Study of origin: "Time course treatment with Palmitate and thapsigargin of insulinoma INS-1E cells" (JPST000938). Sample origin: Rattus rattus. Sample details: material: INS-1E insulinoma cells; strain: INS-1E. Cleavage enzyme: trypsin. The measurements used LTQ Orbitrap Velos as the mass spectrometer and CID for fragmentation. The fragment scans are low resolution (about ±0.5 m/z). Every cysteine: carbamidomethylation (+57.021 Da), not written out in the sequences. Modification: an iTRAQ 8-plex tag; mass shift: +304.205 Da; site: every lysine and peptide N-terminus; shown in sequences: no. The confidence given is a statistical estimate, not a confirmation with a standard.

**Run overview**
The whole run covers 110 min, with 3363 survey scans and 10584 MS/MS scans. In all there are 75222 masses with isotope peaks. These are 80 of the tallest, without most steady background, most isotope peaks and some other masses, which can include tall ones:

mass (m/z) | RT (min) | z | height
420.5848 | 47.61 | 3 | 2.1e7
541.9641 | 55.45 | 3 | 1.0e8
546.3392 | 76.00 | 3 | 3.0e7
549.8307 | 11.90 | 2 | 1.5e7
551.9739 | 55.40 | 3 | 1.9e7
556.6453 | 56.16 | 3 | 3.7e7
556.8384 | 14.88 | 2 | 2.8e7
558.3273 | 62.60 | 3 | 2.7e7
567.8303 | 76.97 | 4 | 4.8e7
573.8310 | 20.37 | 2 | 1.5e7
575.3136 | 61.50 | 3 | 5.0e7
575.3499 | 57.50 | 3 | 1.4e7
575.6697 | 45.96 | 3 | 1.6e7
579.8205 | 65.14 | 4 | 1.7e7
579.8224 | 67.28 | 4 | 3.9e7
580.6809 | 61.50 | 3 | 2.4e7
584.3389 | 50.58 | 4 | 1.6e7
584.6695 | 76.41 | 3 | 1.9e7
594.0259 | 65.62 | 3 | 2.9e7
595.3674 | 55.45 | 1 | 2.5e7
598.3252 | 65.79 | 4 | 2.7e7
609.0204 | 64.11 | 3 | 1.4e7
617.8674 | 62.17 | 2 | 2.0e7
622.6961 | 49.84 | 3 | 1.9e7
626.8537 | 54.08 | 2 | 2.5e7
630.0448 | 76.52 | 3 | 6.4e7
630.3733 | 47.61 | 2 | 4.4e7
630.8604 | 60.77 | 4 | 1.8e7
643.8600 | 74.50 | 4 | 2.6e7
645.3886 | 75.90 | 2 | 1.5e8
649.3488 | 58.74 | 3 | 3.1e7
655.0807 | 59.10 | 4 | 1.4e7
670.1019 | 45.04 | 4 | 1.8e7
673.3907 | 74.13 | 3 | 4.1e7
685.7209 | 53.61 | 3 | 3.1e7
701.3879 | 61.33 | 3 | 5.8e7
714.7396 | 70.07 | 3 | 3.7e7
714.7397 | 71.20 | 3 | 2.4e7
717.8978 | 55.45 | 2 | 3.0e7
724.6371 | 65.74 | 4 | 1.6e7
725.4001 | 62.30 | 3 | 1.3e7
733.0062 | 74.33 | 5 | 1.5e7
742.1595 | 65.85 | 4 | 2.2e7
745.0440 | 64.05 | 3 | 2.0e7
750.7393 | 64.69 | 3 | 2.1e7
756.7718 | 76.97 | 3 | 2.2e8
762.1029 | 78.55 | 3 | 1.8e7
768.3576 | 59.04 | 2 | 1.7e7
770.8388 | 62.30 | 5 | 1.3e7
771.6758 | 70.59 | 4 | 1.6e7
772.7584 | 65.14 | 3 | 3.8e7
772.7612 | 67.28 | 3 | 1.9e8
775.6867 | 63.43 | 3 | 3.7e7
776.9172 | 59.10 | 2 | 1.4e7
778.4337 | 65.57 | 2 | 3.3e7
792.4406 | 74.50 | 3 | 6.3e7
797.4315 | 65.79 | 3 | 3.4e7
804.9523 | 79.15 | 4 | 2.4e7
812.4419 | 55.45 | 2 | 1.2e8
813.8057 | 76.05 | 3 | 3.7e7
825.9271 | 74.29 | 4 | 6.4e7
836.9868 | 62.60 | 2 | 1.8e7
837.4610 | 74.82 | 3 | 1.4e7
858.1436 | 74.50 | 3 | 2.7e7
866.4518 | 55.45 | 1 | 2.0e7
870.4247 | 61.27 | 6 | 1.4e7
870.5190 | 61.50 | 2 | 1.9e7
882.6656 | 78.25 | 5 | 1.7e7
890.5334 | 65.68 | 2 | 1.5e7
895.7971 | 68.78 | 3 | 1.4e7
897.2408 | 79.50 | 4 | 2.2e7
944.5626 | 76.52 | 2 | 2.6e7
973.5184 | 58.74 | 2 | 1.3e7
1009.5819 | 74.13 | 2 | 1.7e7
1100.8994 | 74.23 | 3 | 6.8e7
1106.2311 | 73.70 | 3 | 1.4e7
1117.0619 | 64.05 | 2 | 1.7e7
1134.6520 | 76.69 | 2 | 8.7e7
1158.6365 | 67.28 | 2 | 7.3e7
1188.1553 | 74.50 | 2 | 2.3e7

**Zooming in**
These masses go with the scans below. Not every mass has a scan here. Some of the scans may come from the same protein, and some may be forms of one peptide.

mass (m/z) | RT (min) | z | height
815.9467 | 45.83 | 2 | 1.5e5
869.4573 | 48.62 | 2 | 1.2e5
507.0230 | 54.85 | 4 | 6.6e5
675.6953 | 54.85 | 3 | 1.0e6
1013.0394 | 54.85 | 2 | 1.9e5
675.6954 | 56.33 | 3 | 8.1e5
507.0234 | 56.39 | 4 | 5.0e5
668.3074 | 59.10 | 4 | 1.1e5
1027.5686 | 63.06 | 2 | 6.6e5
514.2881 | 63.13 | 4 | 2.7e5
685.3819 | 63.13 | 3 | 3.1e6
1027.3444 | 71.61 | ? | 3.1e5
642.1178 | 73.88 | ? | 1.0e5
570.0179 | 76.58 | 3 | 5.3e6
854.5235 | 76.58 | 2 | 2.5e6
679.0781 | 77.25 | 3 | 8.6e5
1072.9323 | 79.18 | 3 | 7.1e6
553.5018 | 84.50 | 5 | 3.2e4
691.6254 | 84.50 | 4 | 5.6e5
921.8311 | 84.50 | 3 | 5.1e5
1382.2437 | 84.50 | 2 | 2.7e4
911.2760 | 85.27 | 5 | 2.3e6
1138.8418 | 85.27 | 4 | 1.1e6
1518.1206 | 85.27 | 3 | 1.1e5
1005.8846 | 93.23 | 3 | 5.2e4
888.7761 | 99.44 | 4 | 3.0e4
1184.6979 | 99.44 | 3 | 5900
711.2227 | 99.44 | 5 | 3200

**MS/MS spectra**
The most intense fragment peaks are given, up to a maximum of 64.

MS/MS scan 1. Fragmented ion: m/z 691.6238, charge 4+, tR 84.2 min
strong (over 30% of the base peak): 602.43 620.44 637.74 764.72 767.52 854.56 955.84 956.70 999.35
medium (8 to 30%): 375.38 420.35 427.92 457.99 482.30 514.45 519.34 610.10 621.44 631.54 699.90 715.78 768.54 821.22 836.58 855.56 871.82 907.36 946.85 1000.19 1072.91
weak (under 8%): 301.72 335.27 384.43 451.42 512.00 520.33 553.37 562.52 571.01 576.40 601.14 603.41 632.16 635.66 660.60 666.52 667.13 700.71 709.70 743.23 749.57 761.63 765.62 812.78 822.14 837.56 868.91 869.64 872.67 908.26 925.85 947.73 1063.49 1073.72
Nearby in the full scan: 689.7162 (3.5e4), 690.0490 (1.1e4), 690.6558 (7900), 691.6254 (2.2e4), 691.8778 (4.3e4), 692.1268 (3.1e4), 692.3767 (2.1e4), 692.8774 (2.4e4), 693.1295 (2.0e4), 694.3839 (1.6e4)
Best match: DVTFSPATIEEELIKFCR
ID confidence: 0.99
Source protein: Mesencephalic astrocyte-derived neurotrophic factor (Manf, P0C5H9, Rattus norvegicus)
Fragment ions: {"y2": 335.27, "b1": 420.35, "b5++": 427.92, "y4++": 457.99, "y3": 482.30, "y5++": 514.45, "b2": 519.34, "b2 isotope": 520.33, "y6++": 571.01, "b3-H2O": 602.43, "b3-H2O isotope": 603.41, "b9-H2O++": 610.10, "b3": 620.44, "b3 isotope": 621.44, "y13+++": 637.74, "y8++": 699.90, "y15+++": 715.78, "y9++": 764.72, "b4": 767.52, "b4 isotope": 768.54, "y10++": 821.22, "b5-H2O": 836.58, "b5-H2O isotope": 837.56, "b5": 854.56, "b5 isotope": 855.56, "y11++": 871.82, "y12++": 907.36, "y13++": 955.84, "y14++": 999.35, "y15++": 1072.91}

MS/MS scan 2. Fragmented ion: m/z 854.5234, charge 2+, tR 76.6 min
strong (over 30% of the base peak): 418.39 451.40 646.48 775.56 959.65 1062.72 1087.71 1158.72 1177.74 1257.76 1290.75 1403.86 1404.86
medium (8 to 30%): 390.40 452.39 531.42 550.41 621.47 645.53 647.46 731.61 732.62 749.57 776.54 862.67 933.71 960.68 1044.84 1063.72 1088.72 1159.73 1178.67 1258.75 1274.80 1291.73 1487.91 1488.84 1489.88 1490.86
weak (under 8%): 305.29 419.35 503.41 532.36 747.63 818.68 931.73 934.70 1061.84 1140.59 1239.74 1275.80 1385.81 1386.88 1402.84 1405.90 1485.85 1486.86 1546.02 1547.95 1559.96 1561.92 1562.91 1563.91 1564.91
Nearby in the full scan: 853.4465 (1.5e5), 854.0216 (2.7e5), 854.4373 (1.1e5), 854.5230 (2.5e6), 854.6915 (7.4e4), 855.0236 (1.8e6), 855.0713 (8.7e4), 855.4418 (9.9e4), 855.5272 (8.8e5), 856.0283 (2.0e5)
Best match: LLDEAIQAVK
ID confidence: 0.99
Source protein: Vacuolar protein sorting-associated protein 35 (Vps35, A0A8I6AI89, Rattus norvegicus)
Fragment ions: {"a1": 390.40, "b1": 418.39, "b1 isotope": 419.35, "y1": 451.40, "y1 isotope": 452.39, "a2": 503.41, "b2": 531.42, "y2": 550.41, "y3": 621.47, "b3": 646.48, "b3 isotope": 647.46, "y4-H2O": 731.61, "y4-NH3": 732.62, "a4": 747.63, "y4": 749.57, "b4": 775.56, "b4 isotope": 776.54, "y5": 862.67, "a6": 931.73, "y6": 933.71, "y6 isotope": 934.70, "b6": 959.65, "b6 isotope": 960.68, "y7": 1062.72, "y7 isotope": 1063.72, "b7": 1087.71, "b7 isotope": 1088.72, "b8-H2O": 1140.59, "b8": 1158.72, "y8": 1177.74, "y8 isotope": 1178.67, "b9-H2O": 1239.74, "b9": 1257.76, "b9 isotope": 1258.75, "y9": 1290.75, "y9 isotope": 1291.73}

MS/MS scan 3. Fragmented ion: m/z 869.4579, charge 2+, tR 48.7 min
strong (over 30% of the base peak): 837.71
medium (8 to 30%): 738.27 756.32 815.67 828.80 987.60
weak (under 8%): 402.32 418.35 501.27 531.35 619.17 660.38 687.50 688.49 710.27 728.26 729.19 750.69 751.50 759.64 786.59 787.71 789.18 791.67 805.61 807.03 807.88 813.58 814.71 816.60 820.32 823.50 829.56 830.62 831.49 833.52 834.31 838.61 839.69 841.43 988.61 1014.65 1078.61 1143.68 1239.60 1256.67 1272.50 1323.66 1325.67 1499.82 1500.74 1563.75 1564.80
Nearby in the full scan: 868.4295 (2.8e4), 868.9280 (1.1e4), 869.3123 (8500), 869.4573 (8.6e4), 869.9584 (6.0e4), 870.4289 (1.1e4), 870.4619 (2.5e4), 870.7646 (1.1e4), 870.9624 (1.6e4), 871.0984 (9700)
Best match: LM[+15.9949]ADVVEEEARR
ID confidence: 0.90
Source protein: 5'-(N(7)-methylguanosine 5'-triphospho)-[mRNA] hydrolase (Dcp1a, D4AE80, Rattus norvegicus)
Fragment ions: {"y3": 402.32, "b1": 418.35, "y4": 531.35, "y5": 660.38, "b4": 751.50, "y8": 987.60, "y8 isotope": 988.61, "b7": 1078.61, "b11": 1563.75, "b11 isotope": 1564.80}

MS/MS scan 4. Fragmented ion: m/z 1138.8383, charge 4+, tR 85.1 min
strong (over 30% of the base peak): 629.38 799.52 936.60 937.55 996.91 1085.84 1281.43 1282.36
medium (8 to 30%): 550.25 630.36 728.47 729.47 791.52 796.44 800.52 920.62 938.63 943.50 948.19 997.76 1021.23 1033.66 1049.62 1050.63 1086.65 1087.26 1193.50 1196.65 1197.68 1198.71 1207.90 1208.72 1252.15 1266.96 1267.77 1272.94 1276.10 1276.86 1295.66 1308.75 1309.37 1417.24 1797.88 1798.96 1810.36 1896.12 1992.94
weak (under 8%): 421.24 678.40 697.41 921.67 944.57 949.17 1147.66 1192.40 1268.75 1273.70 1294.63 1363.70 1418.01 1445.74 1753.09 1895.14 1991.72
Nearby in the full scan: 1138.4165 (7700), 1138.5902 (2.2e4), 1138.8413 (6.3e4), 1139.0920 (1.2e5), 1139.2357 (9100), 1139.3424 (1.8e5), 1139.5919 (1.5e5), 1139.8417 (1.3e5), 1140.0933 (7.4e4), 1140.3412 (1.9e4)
Best match: NCVIELNFGQKEEPFFPPPEEFVFIHAVPVEER
ID confidence: 0.99
Source protein: Heterogeneous nuclear ribonucleoprotein U-like protein 2 (Hnrnpul2, A6HZV0, Rattus norvegicus)
Fragment ions: {"y5": 629.38, "y5 isotope": 630.36, "b3": 678.40, "y6": 728.47, "y6 isotope": 729.47, "b4": 791.52, "y7": 799.52, "y7 isotope": 800.52, "b5": 920.62, "b5 isotope": 921.67, "y8": 936.60, "y8 isotope": 937.55, "y16++": 948.19, "y17++": 996.91, "b12++": 1021.23, "b6": 1033.66, "y9": 1049.62, "y9 isotope": 1050.63, "b13++": 1085.84, "y25+++": 1087.26, "b7": 1147.66, "y20++": 1192.40, "y10": 1196.65, "y10 isotope": 1197.68, "b15++": 1207.90, "b26+++": 1252.15, "b27+++": 1276.10, "b16++": 1281.43, "b8": 1294.63, "y11": 1295.66, "b28+++": 1308.75, "b31+++": 1417.24, "y15": 1797.88, "y15 isotope": 1798.96}

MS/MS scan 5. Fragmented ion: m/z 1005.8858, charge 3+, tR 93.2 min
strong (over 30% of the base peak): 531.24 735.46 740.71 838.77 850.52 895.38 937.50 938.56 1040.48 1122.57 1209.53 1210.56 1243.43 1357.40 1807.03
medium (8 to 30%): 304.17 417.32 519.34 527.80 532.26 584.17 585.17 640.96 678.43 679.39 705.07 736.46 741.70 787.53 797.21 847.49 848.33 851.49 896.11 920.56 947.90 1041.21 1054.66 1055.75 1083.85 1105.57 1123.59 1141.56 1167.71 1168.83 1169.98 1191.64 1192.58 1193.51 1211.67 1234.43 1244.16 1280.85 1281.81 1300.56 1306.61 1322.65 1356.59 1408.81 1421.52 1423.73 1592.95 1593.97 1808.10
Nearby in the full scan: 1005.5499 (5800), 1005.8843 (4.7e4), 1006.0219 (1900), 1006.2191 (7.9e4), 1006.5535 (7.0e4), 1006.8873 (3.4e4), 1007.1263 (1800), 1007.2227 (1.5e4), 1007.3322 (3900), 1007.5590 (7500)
Best match: TLGPNPGLILQALTLSNASDGFNLER
ID confidence: 0.99
Source protein: Endoribonuclease Dicer (Dicer1, A6JER2, Rattus norvegicus)
Fragment ions: {"y2": 304.17, "y3": 417.32, "b2": 519.34, "y4": 531.24, "y4 isotope": 532.26, "b10++": 640.96, "y5": 678.43, "b11++": 705.07, "y6": 735.46, "y6 isotope": 736.46, "b12++": 740.71, "b5": 787.53, "b13++": 797.21, "b14-H2O++": 838.77, "b14++": 847.49, "y7": 850.52, "y7 isotope": 851.49, "b15-H2O++": 895.38, "y8": 937.50, "y8 isotope": 938.56, "b16++": 947.90, "b18++": 1040.48, "b8": 1054.66, "b8 isotope": 1055.75, "b19++": 1083.85, "y10-NH3": 1105.57, "y10": 1122.57, "y10 isotope": 1123.59, "b20++": 1141.56, "b9": 1167.71, "b9 isotope": 1168.83, "y11-H2O": 1191.64, "y11-NH3": 1192.58, "y11-NH3 isotope": 1193.51, "y11": 1209.53, "y11 isotope": 1210.56, "b22-H2O++": 1234.43, "b22++": 1243.43, "b10": 1280.85, "b10 isotope": 1281.81, "b23++": 1300.56, "y12": 1322.65, "b11": 1408.81, "b25++": 1421.52, "y13": 1423.73, "b13": 1592.95, "b13 isotope": 1593.97, "b15": 1807.03, "b15 isotope": 1808.10}

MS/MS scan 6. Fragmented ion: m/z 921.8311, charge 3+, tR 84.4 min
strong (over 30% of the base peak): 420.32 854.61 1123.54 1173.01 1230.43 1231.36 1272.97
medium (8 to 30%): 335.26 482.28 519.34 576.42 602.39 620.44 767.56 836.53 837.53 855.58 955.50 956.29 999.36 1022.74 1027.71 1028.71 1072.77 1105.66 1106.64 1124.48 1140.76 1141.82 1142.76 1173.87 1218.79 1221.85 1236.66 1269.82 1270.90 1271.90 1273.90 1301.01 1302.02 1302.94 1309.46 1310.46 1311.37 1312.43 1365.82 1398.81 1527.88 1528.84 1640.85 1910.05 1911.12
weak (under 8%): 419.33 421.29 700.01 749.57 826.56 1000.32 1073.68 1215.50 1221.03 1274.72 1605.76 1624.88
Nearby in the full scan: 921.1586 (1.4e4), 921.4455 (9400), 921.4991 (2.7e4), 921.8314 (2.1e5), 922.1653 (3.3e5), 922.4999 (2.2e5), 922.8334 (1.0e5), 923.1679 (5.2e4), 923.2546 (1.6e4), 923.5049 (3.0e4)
The same neutral mass as scan 1, at another charge and at about the same time. The peaks in common include scan 1's b4, b5, y2, y3, y8++, y13++, y14++ and y15++.
Best match: DVTFSPATIEEELIKFCR
ID confidence: 0.99
Source protein: Mesencephalic astrocyte-derived neurotrophic factor (Manf, P0C5H9, Rattus norvegicus)
Fragment ions: {"y2": 335.26, "b1": 420.32, "b1 isotope": 421.29, "y3": 482.28, "b2": 519.34, "b3-H2O": 602.39, "b3": 620.44, "y8++": 700.01, "b4-H2O": 749.57, "b4": 767.56, "a5": 826.56, "b5-H2O": 836.53, "b5-H2O isotope": 837.53, "b5": 854.61, "b5 isotope": 855.58, "y13++": 955.50, "y14++": 999.36, "b7": 1022.74, "y5": 1027.71, "y5 isotope": 1028.71, "y15++": 1072.77, "b8-H2O": 1105.66, "b8-H2O isotope": 1106.64, "y16++ or b8": 1123.54, "y6": 1140.76, "b15++": 1141.82, "y17++": 1173.01, "b16++": 1215.50, "b9": 1236.66, "y7": 1269.82, "y7 isotope": 1270.90, "b10": 1365.82, "y8": 1398.81, "y9": 1527.88, "y9 isotope": 1528.84, "b12-H2O": 1605.76, "y10": 1640.85, "y13": 1910.05, "y13 isotope": 1911.12}

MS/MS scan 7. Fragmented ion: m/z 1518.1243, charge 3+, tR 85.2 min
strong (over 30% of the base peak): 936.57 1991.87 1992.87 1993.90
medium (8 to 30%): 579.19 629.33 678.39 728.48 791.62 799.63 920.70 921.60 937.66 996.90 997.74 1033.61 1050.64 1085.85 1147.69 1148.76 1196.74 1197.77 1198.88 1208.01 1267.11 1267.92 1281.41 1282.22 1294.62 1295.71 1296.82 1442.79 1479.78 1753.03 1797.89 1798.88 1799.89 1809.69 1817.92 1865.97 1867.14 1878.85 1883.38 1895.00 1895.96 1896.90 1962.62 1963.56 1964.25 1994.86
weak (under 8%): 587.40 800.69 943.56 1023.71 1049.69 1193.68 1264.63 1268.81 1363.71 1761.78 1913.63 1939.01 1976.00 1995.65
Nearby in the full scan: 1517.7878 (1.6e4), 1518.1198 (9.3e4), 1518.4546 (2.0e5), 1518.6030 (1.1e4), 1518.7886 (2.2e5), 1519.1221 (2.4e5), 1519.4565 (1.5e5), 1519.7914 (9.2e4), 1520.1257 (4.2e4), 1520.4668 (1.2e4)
Same neutral mass as scan 4, in a different charge state and at about the same time. Shared peaks include scan 4's y5, y6, y8, y9, y10, y11, y15 and y17++.
Best match: NCVIELNFGQKEEPFFPPPEEFVFIHAVPVEER
ID confidence: 0.99
Source protein: Heterogeneous nuclear ribonucleoprotein U-like protein 2 (Hnrnpul2, A6HZV0, Rattus norvegicus)
Fragment ions: {"b2": 579.19, "y5": 629.33, "b3": 678.39, "y6": 728.48, "y8": 936.57, "y8 isotope": 937.66, "y17++": 996.90, "b6": 1033.61, "y9": 1049.69, "b13++": 1085.85, "b7": 1147.69, "b7 isotope": 1148.76, "y10": 1196.74, "y10 isotope": 1197.77, "b15++": 1208.01, "b16++": 1281.41, "b8": 1294.62, "y11": 1295.71, "y11 isotope": 1296.82, "y12": 1442.79, "b10": 1479.78, "y15": 1797.89, "y15 isotope": 1798.88, "y16": 1895.00, "y16 isotope": 1895.96, "b28++": 1962.62, "y17": 1991.87}

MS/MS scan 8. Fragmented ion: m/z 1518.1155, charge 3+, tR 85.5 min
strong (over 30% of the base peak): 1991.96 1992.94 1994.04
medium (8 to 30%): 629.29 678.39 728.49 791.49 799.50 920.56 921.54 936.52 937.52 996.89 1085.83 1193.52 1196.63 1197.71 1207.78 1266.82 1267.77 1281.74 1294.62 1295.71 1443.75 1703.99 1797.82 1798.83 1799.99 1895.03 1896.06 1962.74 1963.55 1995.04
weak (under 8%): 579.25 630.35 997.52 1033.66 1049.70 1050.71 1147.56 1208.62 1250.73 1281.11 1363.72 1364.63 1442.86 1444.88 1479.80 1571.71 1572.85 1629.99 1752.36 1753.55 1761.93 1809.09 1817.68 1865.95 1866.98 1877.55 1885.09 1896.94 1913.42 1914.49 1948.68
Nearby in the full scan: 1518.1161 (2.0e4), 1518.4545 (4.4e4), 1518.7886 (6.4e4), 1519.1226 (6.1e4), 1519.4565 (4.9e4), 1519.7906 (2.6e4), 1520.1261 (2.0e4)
Same neutral mass as scan 4, at another charge and at about the same time. The peaks in common include scan 4's y6, y7, y8, y9, y10, y11, y15 and y17++.
Best match: NCVIELNFGQKEEPFFPPPEEFVFIHAVPVEER
ID confidence: 0.99
Source protein: Heterogeneous nuclear ribonucleoprotein U-like protein 2 (Hnrnpul2, A6HZV0, Rattus norvegicus)
Fragment ions: {"b2": 579.25, "y5": 629.29, "y5 isotope": 630.35, "b3": 678.39, "y6": 728.49, "b4": 791.49, "y7": 799.50, "b5": 920.56, "b5 isotope": 921.54, "y8": 936.52, "y8 isotope": 937.52, "y17++": 996.89, "b6": 1033.66, "y9": 1049.70, "y9 isotope": 1050.71, "b13++": 1085.83, "b7": 1147.56, "y10": 1196.63, "y10 isotope": 1197.71, "b15++": 1207.78, "b16++": 1281.11, "b8": 1294.62, "y11": 1295.71, "y12": 1442.86, "b10": 1479.80, "y13": 1571.71, "y13 isotope": 1572.85, "y25++": 1629.99, "b24++": 1752.36, "y15": 1797.82, "y15 isotope": 1798.83, "b25++": 1809.09, "b26++": 1877.55, "y16": 1895.03, "y16 isotope": 1896.06, "b28++": 1962.74, "y17": 1991.96}

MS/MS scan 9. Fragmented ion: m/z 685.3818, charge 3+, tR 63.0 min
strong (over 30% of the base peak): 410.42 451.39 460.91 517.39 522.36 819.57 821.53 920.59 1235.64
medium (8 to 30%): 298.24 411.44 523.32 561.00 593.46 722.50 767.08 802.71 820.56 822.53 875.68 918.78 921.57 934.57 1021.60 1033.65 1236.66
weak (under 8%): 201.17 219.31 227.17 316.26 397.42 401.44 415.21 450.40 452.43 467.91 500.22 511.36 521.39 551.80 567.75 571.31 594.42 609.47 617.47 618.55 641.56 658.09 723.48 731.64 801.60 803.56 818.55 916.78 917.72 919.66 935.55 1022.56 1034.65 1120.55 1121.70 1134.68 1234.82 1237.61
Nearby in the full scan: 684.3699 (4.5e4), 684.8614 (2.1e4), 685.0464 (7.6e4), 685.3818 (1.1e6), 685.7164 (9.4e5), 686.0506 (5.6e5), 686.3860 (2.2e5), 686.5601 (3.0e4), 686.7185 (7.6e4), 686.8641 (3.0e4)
Best match: W[+31.9898]AQVVLSDPEAAK
ID confidence: 0.90
Source protein: Glucosylceramidase (Gba1, B2RYC9, Rattus norvegicus)
Fragment ions: {"y5++": 410.42, "y1": 451.39, "y1 isotope": 452.43, "b5++": 460.91, "y6++": 467.91, "y7++": 511.36, "b6++": 517.39, "y2": 522.36, "b7++": 561.00, "y3": 593.46, "b2": 594.42, "y9++": 617.47, "b8++": 618.55, "y5-H2O": 801.60, "b12++": 802.71, "y5": 819.57, "y5 isotope": 820.56, "b4": 821.53, "b4 isotope": 822.53, "b5": 920.59, "b5 isotope": 921.57, "y6": 934.57, "y6 isotope": 935.55, "y7": 1021.60, "y7 isotope": 1022.56, "b6": 1033.65, "b6 isotope": 1034.65, "b7": 1120.55, "b7 isotope": 1121.70, "y8": 1134.68, "b8": 1235.64, "b8 isotope": 1236.66}

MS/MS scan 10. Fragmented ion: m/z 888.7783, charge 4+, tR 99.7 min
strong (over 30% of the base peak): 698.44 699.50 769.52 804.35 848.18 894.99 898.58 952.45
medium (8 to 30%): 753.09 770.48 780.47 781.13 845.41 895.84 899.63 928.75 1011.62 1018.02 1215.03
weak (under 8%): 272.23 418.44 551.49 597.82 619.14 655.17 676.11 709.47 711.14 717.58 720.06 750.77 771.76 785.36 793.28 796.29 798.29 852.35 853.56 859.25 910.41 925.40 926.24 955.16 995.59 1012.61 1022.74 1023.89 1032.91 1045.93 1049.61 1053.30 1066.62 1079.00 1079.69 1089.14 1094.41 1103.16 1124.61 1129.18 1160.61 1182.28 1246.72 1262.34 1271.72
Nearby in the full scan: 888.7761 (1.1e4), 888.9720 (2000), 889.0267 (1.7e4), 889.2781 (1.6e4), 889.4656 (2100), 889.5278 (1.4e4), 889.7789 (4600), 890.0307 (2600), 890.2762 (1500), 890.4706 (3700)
Best match: GKLGELVDGLVVPSALVTAILEAPVTEPR
ID confidence: 0.90
Source protein: Vacuolar protein sorting-associated protein 52 homolog (Vps52, O55166, Rattus norvegicus)
Fragment ions: {"y2": 272.23, "y6": 698.44, "y6 isotope": 699.50, "b8++": 711.14, "y7": 769.52, "y7 isotope": 770.48, "b11++": 845.41, "b12++": 894.99, "y8": 898.58, "y8 isotope": 899.63, "y9": 1011.62, "y9 isotope": 1012.61, "b15++": 1022.74, "y21++": 1066.62, "y10": 1124.61, "b19++": 1215.03}

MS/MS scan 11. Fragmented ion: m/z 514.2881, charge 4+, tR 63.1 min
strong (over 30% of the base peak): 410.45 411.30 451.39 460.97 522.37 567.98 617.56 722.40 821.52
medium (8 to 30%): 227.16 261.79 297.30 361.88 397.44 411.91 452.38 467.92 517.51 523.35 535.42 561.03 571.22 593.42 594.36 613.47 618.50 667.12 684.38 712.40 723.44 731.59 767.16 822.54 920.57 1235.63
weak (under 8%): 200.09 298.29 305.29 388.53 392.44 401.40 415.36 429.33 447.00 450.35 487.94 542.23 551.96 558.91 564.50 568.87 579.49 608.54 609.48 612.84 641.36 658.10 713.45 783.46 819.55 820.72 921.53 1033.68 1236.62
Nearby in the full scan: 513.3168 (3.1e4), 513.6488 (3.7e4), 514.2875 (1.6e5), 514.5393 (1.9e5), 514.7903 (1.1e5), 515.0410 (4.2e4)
Same neutral mass as scan 9, in a different charge state and at about the same time. The peaks in common include scan 9's b8, y1, y2, y3, y5, y5++, y6++ and y9++.
Best match: W[+31.9898]AQVVLSDPEAAK
ID confidence: 0.90
Source protein: Glucosylceramidase (Gba1, B2RYC9, Rattus norvegicus)
Fragment ions: {"y2++": 261.79, "y3++": 297.30, "y4++ or b3++": 361.88, "y5++": 410.45, "b4++": 411.30, "y1": 451.39, "y1 isotope": 452.38, "b5++": 460.97, "y6++": 467.92, "b6++": 517.51, "y2": 522.37, "b7-H2O++": 551.96, "y8-H2O++": 558.91, "b7++": 561.03, "y8++": 567.98, "y3": 593.42, "y9-H2O++": 608.54, "y9++": 617.56, "y10++ or b9++": 667.12, "b3 or y4": 722.40, "b10++": 731.59, "b11++": 767.16, "y5": 819.55, "b4": 821.52, "b4 isotope": 822.54, "b5": 920.57, "b5 isotope": 921.53, "b6": 1033.68, "b8": 1235.63, "b8 isotope": 1236.62}

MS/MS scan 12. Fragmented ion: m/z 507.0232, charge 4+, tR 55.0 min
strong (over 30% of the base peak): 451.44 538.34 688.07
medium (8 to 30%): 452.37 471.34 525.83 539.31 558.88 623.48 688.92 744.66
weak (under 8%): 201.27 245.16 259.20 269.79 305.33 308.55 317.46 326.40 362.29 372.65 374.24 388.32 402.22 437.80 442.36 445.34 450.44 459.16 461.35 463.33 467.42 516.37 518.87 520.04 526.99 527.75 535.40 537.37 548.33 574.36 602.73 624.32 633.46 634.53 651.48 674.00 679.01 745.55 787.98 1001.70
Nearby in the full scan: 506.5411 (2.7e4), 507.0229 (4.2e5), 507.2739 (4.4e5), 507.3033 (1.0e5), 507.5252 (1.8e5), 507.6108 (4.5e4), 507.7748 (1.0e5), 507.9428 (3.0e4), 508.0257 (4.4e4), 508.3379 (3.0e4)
Best match: HVM[+15.9949]DVVDEELSK
ID confidence: 0.99
Source protein: Lon protease homolog, mitochondrial (Lonp1, Q924S5, Rattus norvegicus)
Fragment ions: {"y2++": 269.79, "y3++": 326.40, "b1": 442.36, "y1": 451.44, "y1 isotope": 452.37, "y2": 538.34, "y2 isotope": 539.31, "b7++": 558.88, "b8++": 623.48, "y3-H2O": 633.46, "y3-H2O isotope": 634.53, "y3": 651.48, "b9-H2O++": 679.01, "b9++": 688.07, "b10++": 744.66}

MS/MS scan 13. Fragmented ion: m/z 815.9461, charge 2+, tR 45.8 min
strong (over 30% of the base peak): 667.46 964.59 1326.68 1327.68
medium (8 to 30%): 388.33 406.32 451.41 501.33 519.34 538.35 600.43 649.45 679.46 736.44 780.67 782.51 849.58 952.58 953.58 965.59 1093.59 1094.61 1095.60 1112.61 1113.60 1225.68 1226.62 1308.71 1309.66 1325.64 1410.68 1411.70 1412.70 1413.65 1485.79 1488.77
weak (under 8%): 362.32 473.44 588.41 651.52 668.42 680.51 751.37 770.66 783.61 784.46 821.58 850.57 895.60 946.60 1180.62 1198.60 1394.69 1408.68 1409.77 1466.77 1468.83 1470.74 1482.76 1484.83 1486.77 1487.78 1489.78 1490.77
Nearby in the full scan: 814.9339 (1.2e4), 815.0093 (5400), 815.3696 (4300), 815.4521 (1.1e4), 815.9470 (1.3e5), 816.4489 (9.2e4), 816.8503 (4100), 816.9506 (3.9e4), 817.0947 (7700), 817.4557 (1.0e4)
Best match: TLCGLDESK
ID confidence: 0.99
Source protein: Lon protease homolog, mitochondrial (Lonp1, Q924S5, Rattus norvegicus)
Fragment ions: {"b1": 406.32, "y1": 451.41, "b2-H2O": 501.33, "b2": 519.34, "y2": 538.35, "y3-H2O": 649.45, "a3": 651.52, "y3": 667.46, "y3 isotope": 668.42, "b3": 679.46, "b3 isotope": 680.51, "b4": 736.44, "y4": 782.51, "y4 isotope": 783.61, "a5": 821.58, "b5": 849.58, "b5 isotope": 850.57, "y5": 895.60, "b6-H2O": 946.60, "y6": 952.58, "y6 isotope": 953.58, "b6": 964.59, "b6 isotope": 965.59, "b7": 1093.59, "y7": 1112.61, "y7 isotope": 1113.60, "b8": 1180.62, "y8": 1225.68, "y8 isotope": 1226.62}

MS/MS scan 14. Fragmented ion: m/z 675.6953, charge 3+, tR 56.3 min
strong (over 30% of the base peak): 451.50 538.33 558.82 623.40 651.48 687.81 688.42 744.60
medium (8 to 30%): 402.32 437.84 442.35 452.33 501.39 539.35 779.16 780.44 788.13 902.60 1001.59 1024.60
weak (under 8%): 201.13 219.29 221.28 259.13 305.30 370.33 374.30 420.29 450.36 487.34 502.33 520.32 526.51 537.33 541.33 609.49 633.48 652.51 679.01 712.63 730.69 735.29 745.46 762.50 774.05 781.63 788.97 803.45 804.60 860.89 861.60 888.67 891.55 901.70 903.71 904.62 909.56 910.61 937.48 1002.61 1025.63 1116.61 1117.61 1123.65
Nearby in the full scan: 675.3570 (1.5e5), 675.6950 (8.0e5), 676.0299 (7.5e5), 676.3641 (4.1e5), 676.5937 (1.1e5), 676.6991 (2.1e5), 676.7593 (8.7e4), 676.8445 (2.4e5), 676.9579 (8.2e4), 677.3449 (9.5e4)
Same neutral mass as scan 12, at another charge. The peaks in common include that scan's b1, b7++, b8++, b9++, b10++, y1, y2 and y3.
Best match: HVM[+15.9949]DVVDEELSK
ID confidence: 0.99
Source protein: Lon protease homolog, mitochondrial (Lonp1, Q924S5, Rattus norvegicus)
Fragment ions: {"b4++": 402.32, "b1": 442.35, "y1": 451.50, "y1 isotope": 452.33, "b6++": 501.39, "y2": 538.33, "y2 isotope": 539.35, "b2": 541.33, "b7++": 558.82, "b8++": 623.40, "y3-H2O": 633.48, "y3": 651.48, "y3 isotope": 652.51, "b9++": 687.81, "b3": 688.42, "b10++": 744.60, "y4-H2O": 762.50, "b11-H2O++": 779.16, "y4": 780.44, "y4 isotope": 781.63, "b11++": 788.13, "b4": 803.45, "b4 isotope": 804.60, "y5-H2O": 891.55, "b5": 902.60, "b5 isotope": 903.71, "y5": 909.56, "y5 isotope": 910.61, "b6": 1001.59, "b6 isotope": 1002.61, "y6": 1024.60, "y6 isotope": 1025.63, "b7": 1116.61, "b7 isotope": 1117.61, "y7": 1123.65}

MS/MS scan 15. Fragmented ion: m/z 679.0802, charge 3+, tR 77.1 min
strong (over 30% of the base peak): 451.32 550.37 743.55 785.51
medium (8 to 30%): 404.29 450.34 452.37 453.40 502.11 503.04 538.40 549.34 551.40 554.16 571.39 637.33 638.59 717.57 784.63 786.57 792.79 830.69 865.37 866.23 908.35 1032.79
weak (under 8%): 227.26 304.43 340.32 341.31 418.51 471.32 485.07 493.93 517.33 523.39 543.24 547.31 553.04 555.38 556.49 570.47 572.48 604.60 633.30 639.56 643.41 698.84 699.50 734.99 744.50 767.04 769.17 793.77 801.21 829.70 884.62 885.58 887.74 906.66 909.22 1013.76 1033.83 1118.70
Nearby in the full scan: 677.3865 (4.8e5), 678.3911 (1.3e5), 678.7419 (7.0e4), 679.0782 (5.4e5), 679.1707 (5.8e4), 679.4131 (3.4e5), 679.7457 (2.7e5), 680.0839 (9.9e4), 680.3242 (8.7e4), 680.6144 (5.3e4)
Best match: VVTLLSDPENIVK
ID confidence: 0.99
Source protein: Phosphoinositide 3-kinase regulatory subunit 4 (Pik3r4, P0C0R5, Rattus norvegicus)
Fragment ions: {"b1": 404.29, "b6-H2O++": 450.34, "y1": 451.32, "y1 isotope": 452.37, "y6++": 502.11, "y2": 550.37, "y2 isotope": 551.40, "b3": 604.60, "b4-H2O": 699.50, "b4": 717.57, "b11++": 743.55, "y11++": 767.04, "b12++": 792.79, "b5": 830.69, "y5": 906.66, "b7": 1032.79, "b7 isotope": 1033.83, "y7": 1118.70}

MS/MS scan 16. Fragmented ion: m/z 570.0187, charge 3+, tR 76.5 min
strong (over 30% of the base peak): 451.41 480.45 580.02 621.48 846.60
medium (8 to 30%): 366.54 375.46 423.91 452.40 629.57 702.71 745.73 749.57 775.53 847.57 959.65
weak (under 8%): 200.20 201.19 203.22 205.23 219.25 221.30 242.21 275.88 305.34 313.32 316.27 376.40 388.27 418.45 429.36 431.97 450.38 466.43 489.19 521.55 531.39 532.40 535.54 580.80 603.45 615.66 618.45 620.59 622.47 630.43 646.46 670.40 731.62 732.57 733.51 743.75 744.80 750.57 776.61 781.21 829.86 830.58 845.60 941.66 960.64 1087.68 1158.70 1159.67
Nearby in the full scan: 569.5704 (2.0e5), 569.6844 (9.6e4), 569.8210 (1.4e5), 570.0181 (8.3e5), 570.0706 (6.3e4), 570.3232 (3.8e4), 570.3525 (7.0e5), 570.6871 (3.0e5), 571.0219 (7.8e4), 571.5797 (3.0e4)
Same neutral mass as scan 2, in a different charge state and at about the same time. Shared peaks include scan 2's b3, b4, b6, b7, b8, y1, y3 and y4.
Best match: LLDEAIQAVK
ID confidence: 0.99
Source protein: Vacuolar protein sorting-associated protein 35 (Vps35, A0A8I6AI89, Rattus norvegicus)
Fragment ions: {"y2++": 275.88, "y4++": 375.46, "b1": 418.45, "b5++": 423.91, "y5++": 431.97, "y1": 451.41, "y1 isotope": 452.40, "b6++": 480.45, "b2": 531.39, "b8++": 580.02, "a3": 618.45, "b9-H2O++": 620.59, "y3": 621.48, "y3 isotope": 622.47, "b9++": 629.57, "b3": 646.46, "y4-H2O": 731.62, "y4-NH3": 732.57, "y4-NH3 isotope": 733.51, "y4": 749.57, "y4 isotope": 750.57, "b4": 775.53, "b4 isotope": 776.61, "y5-NH3": 845.60, "b5": 846.60, "b5 isotope": 847.57, "b6": 959.65, "b6 isotope": 960.64, "b7": 1087.68, "b8": 1158.70, "b8 isotope": 1159.67}

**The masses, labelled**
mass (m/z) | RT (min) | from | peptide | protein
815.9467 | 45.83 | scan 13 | TLCGLDESK | Lonp1
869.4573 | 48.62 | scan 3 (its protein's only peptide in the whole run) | LM[+15.9949]ADVVEEEARR | Dcp1a (rests on one peptide)
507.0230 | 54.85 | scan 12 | HVM[+15.9949]DVVDEELSK | Lonp1
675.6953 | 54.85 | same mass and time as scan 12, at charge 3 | HVM[+15.9949]DVVDEELSK | Lonp1
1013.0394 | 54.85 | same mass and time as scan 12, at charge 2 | HVM[+15.9949]DVVDEELSK | Lonp1
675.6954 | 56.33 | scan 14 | HVM[+15.9949]DVVDEELSK | Lonp1
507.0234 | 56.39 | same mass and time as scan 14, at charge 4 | HVM[+15.9949]DVVDEELSK | Lonp1
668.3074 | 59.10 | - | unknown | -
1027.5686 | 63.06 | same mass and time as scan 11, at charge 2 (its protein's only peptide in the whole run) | W[+31.9898]AQVVLSDPEAAK | Gba1 (rests on one peptide)
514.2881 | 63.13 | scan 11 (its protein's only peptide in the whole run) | W[+31.9898]AQVVLSDPEAAK | Gba1 (rests on one peptide)
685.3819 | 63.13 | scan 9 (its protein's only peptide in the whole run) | W[+31.9898]AQVVLSDPEAAK | Gba1 (rests on one peptide)
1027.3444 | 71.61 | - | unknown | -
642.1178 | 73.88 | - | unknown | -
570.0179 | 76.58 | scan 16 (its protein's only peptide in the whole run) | LLDEAIQAVK | Vps35 (rests on one peptide)
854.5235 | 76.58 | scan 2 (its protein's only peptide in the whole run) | LLDEAIQAVK | Vps35 (rests on one peptide)
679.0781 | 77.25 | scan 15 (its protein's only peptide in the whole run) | VVTLLSDPENIVK | Pik3r4 (rests on one peptide)
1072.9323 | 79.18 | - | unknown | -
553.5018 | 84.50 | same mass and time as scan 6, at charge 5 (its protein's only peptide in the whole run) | DVTFSPATIEEELIKFCR | Manf (rests on one peptide)
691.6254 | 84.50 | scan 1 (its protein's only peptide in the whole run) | DVTFSPATIEEELIKFCR | Manf (rests on one peptide)
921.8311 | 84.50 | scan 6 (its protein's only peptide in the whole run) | DVTFSPATIEEELIKFCR | Manf (rests on one peptide)
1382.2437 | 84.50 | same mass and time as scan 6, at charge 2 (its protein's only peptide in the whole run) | DVTFSPATIEEELIKFCR | Manf (rests on one peptide)
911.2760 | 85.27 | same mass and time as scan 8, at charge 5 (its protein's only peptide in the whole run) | NCVIELNFGQKEEPFFPPPEEFVFIHAVPVEER | Hnrnpul2 (rests on one peptide)
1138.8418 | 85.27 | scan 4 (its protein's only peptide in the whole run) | NCVIELNFGQKEEPFFPPPEEFVFIHAVPVEER | Hnrnpul2 (rests on one peptide)
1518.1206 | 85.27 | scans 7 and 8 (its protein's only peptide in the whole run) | NCVIELNFGQKEEPFFPPPEEFVFIHAVPVEER | Hnrnpul2 (rests on one peptide)
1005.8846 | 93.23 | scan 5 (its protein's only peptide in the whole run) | TLGPNPGLILQALTLSNASDGFNLER | Dicer1 (rests on one peptide)
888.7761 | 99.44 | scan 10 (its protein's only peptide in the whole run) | GKLGELVDGLVVPSALVTAILEAPVTEPR | Vps52 (rests on one peptide)
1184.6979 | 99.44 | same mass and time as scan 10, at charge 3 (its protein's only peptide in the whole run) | GKLGELVDGLVVPSALVTAILEAPVTEPR | Vps52 (rests on one peptide)
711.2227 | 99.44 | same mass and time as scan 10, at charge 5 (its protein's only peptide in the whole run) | GKLGELVDGLVVPSALVTAILEAPVTEPR | Vps52 (rests on one peptide)

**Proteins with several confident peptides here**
- Scans 12, 13 and 14: 2 peptides of Lon protease homolog, mitochondrial (Lonp1, Q924S5, Rattus norvegicus). These scans cover residues 423-434 and 670-678 of its 950 residues.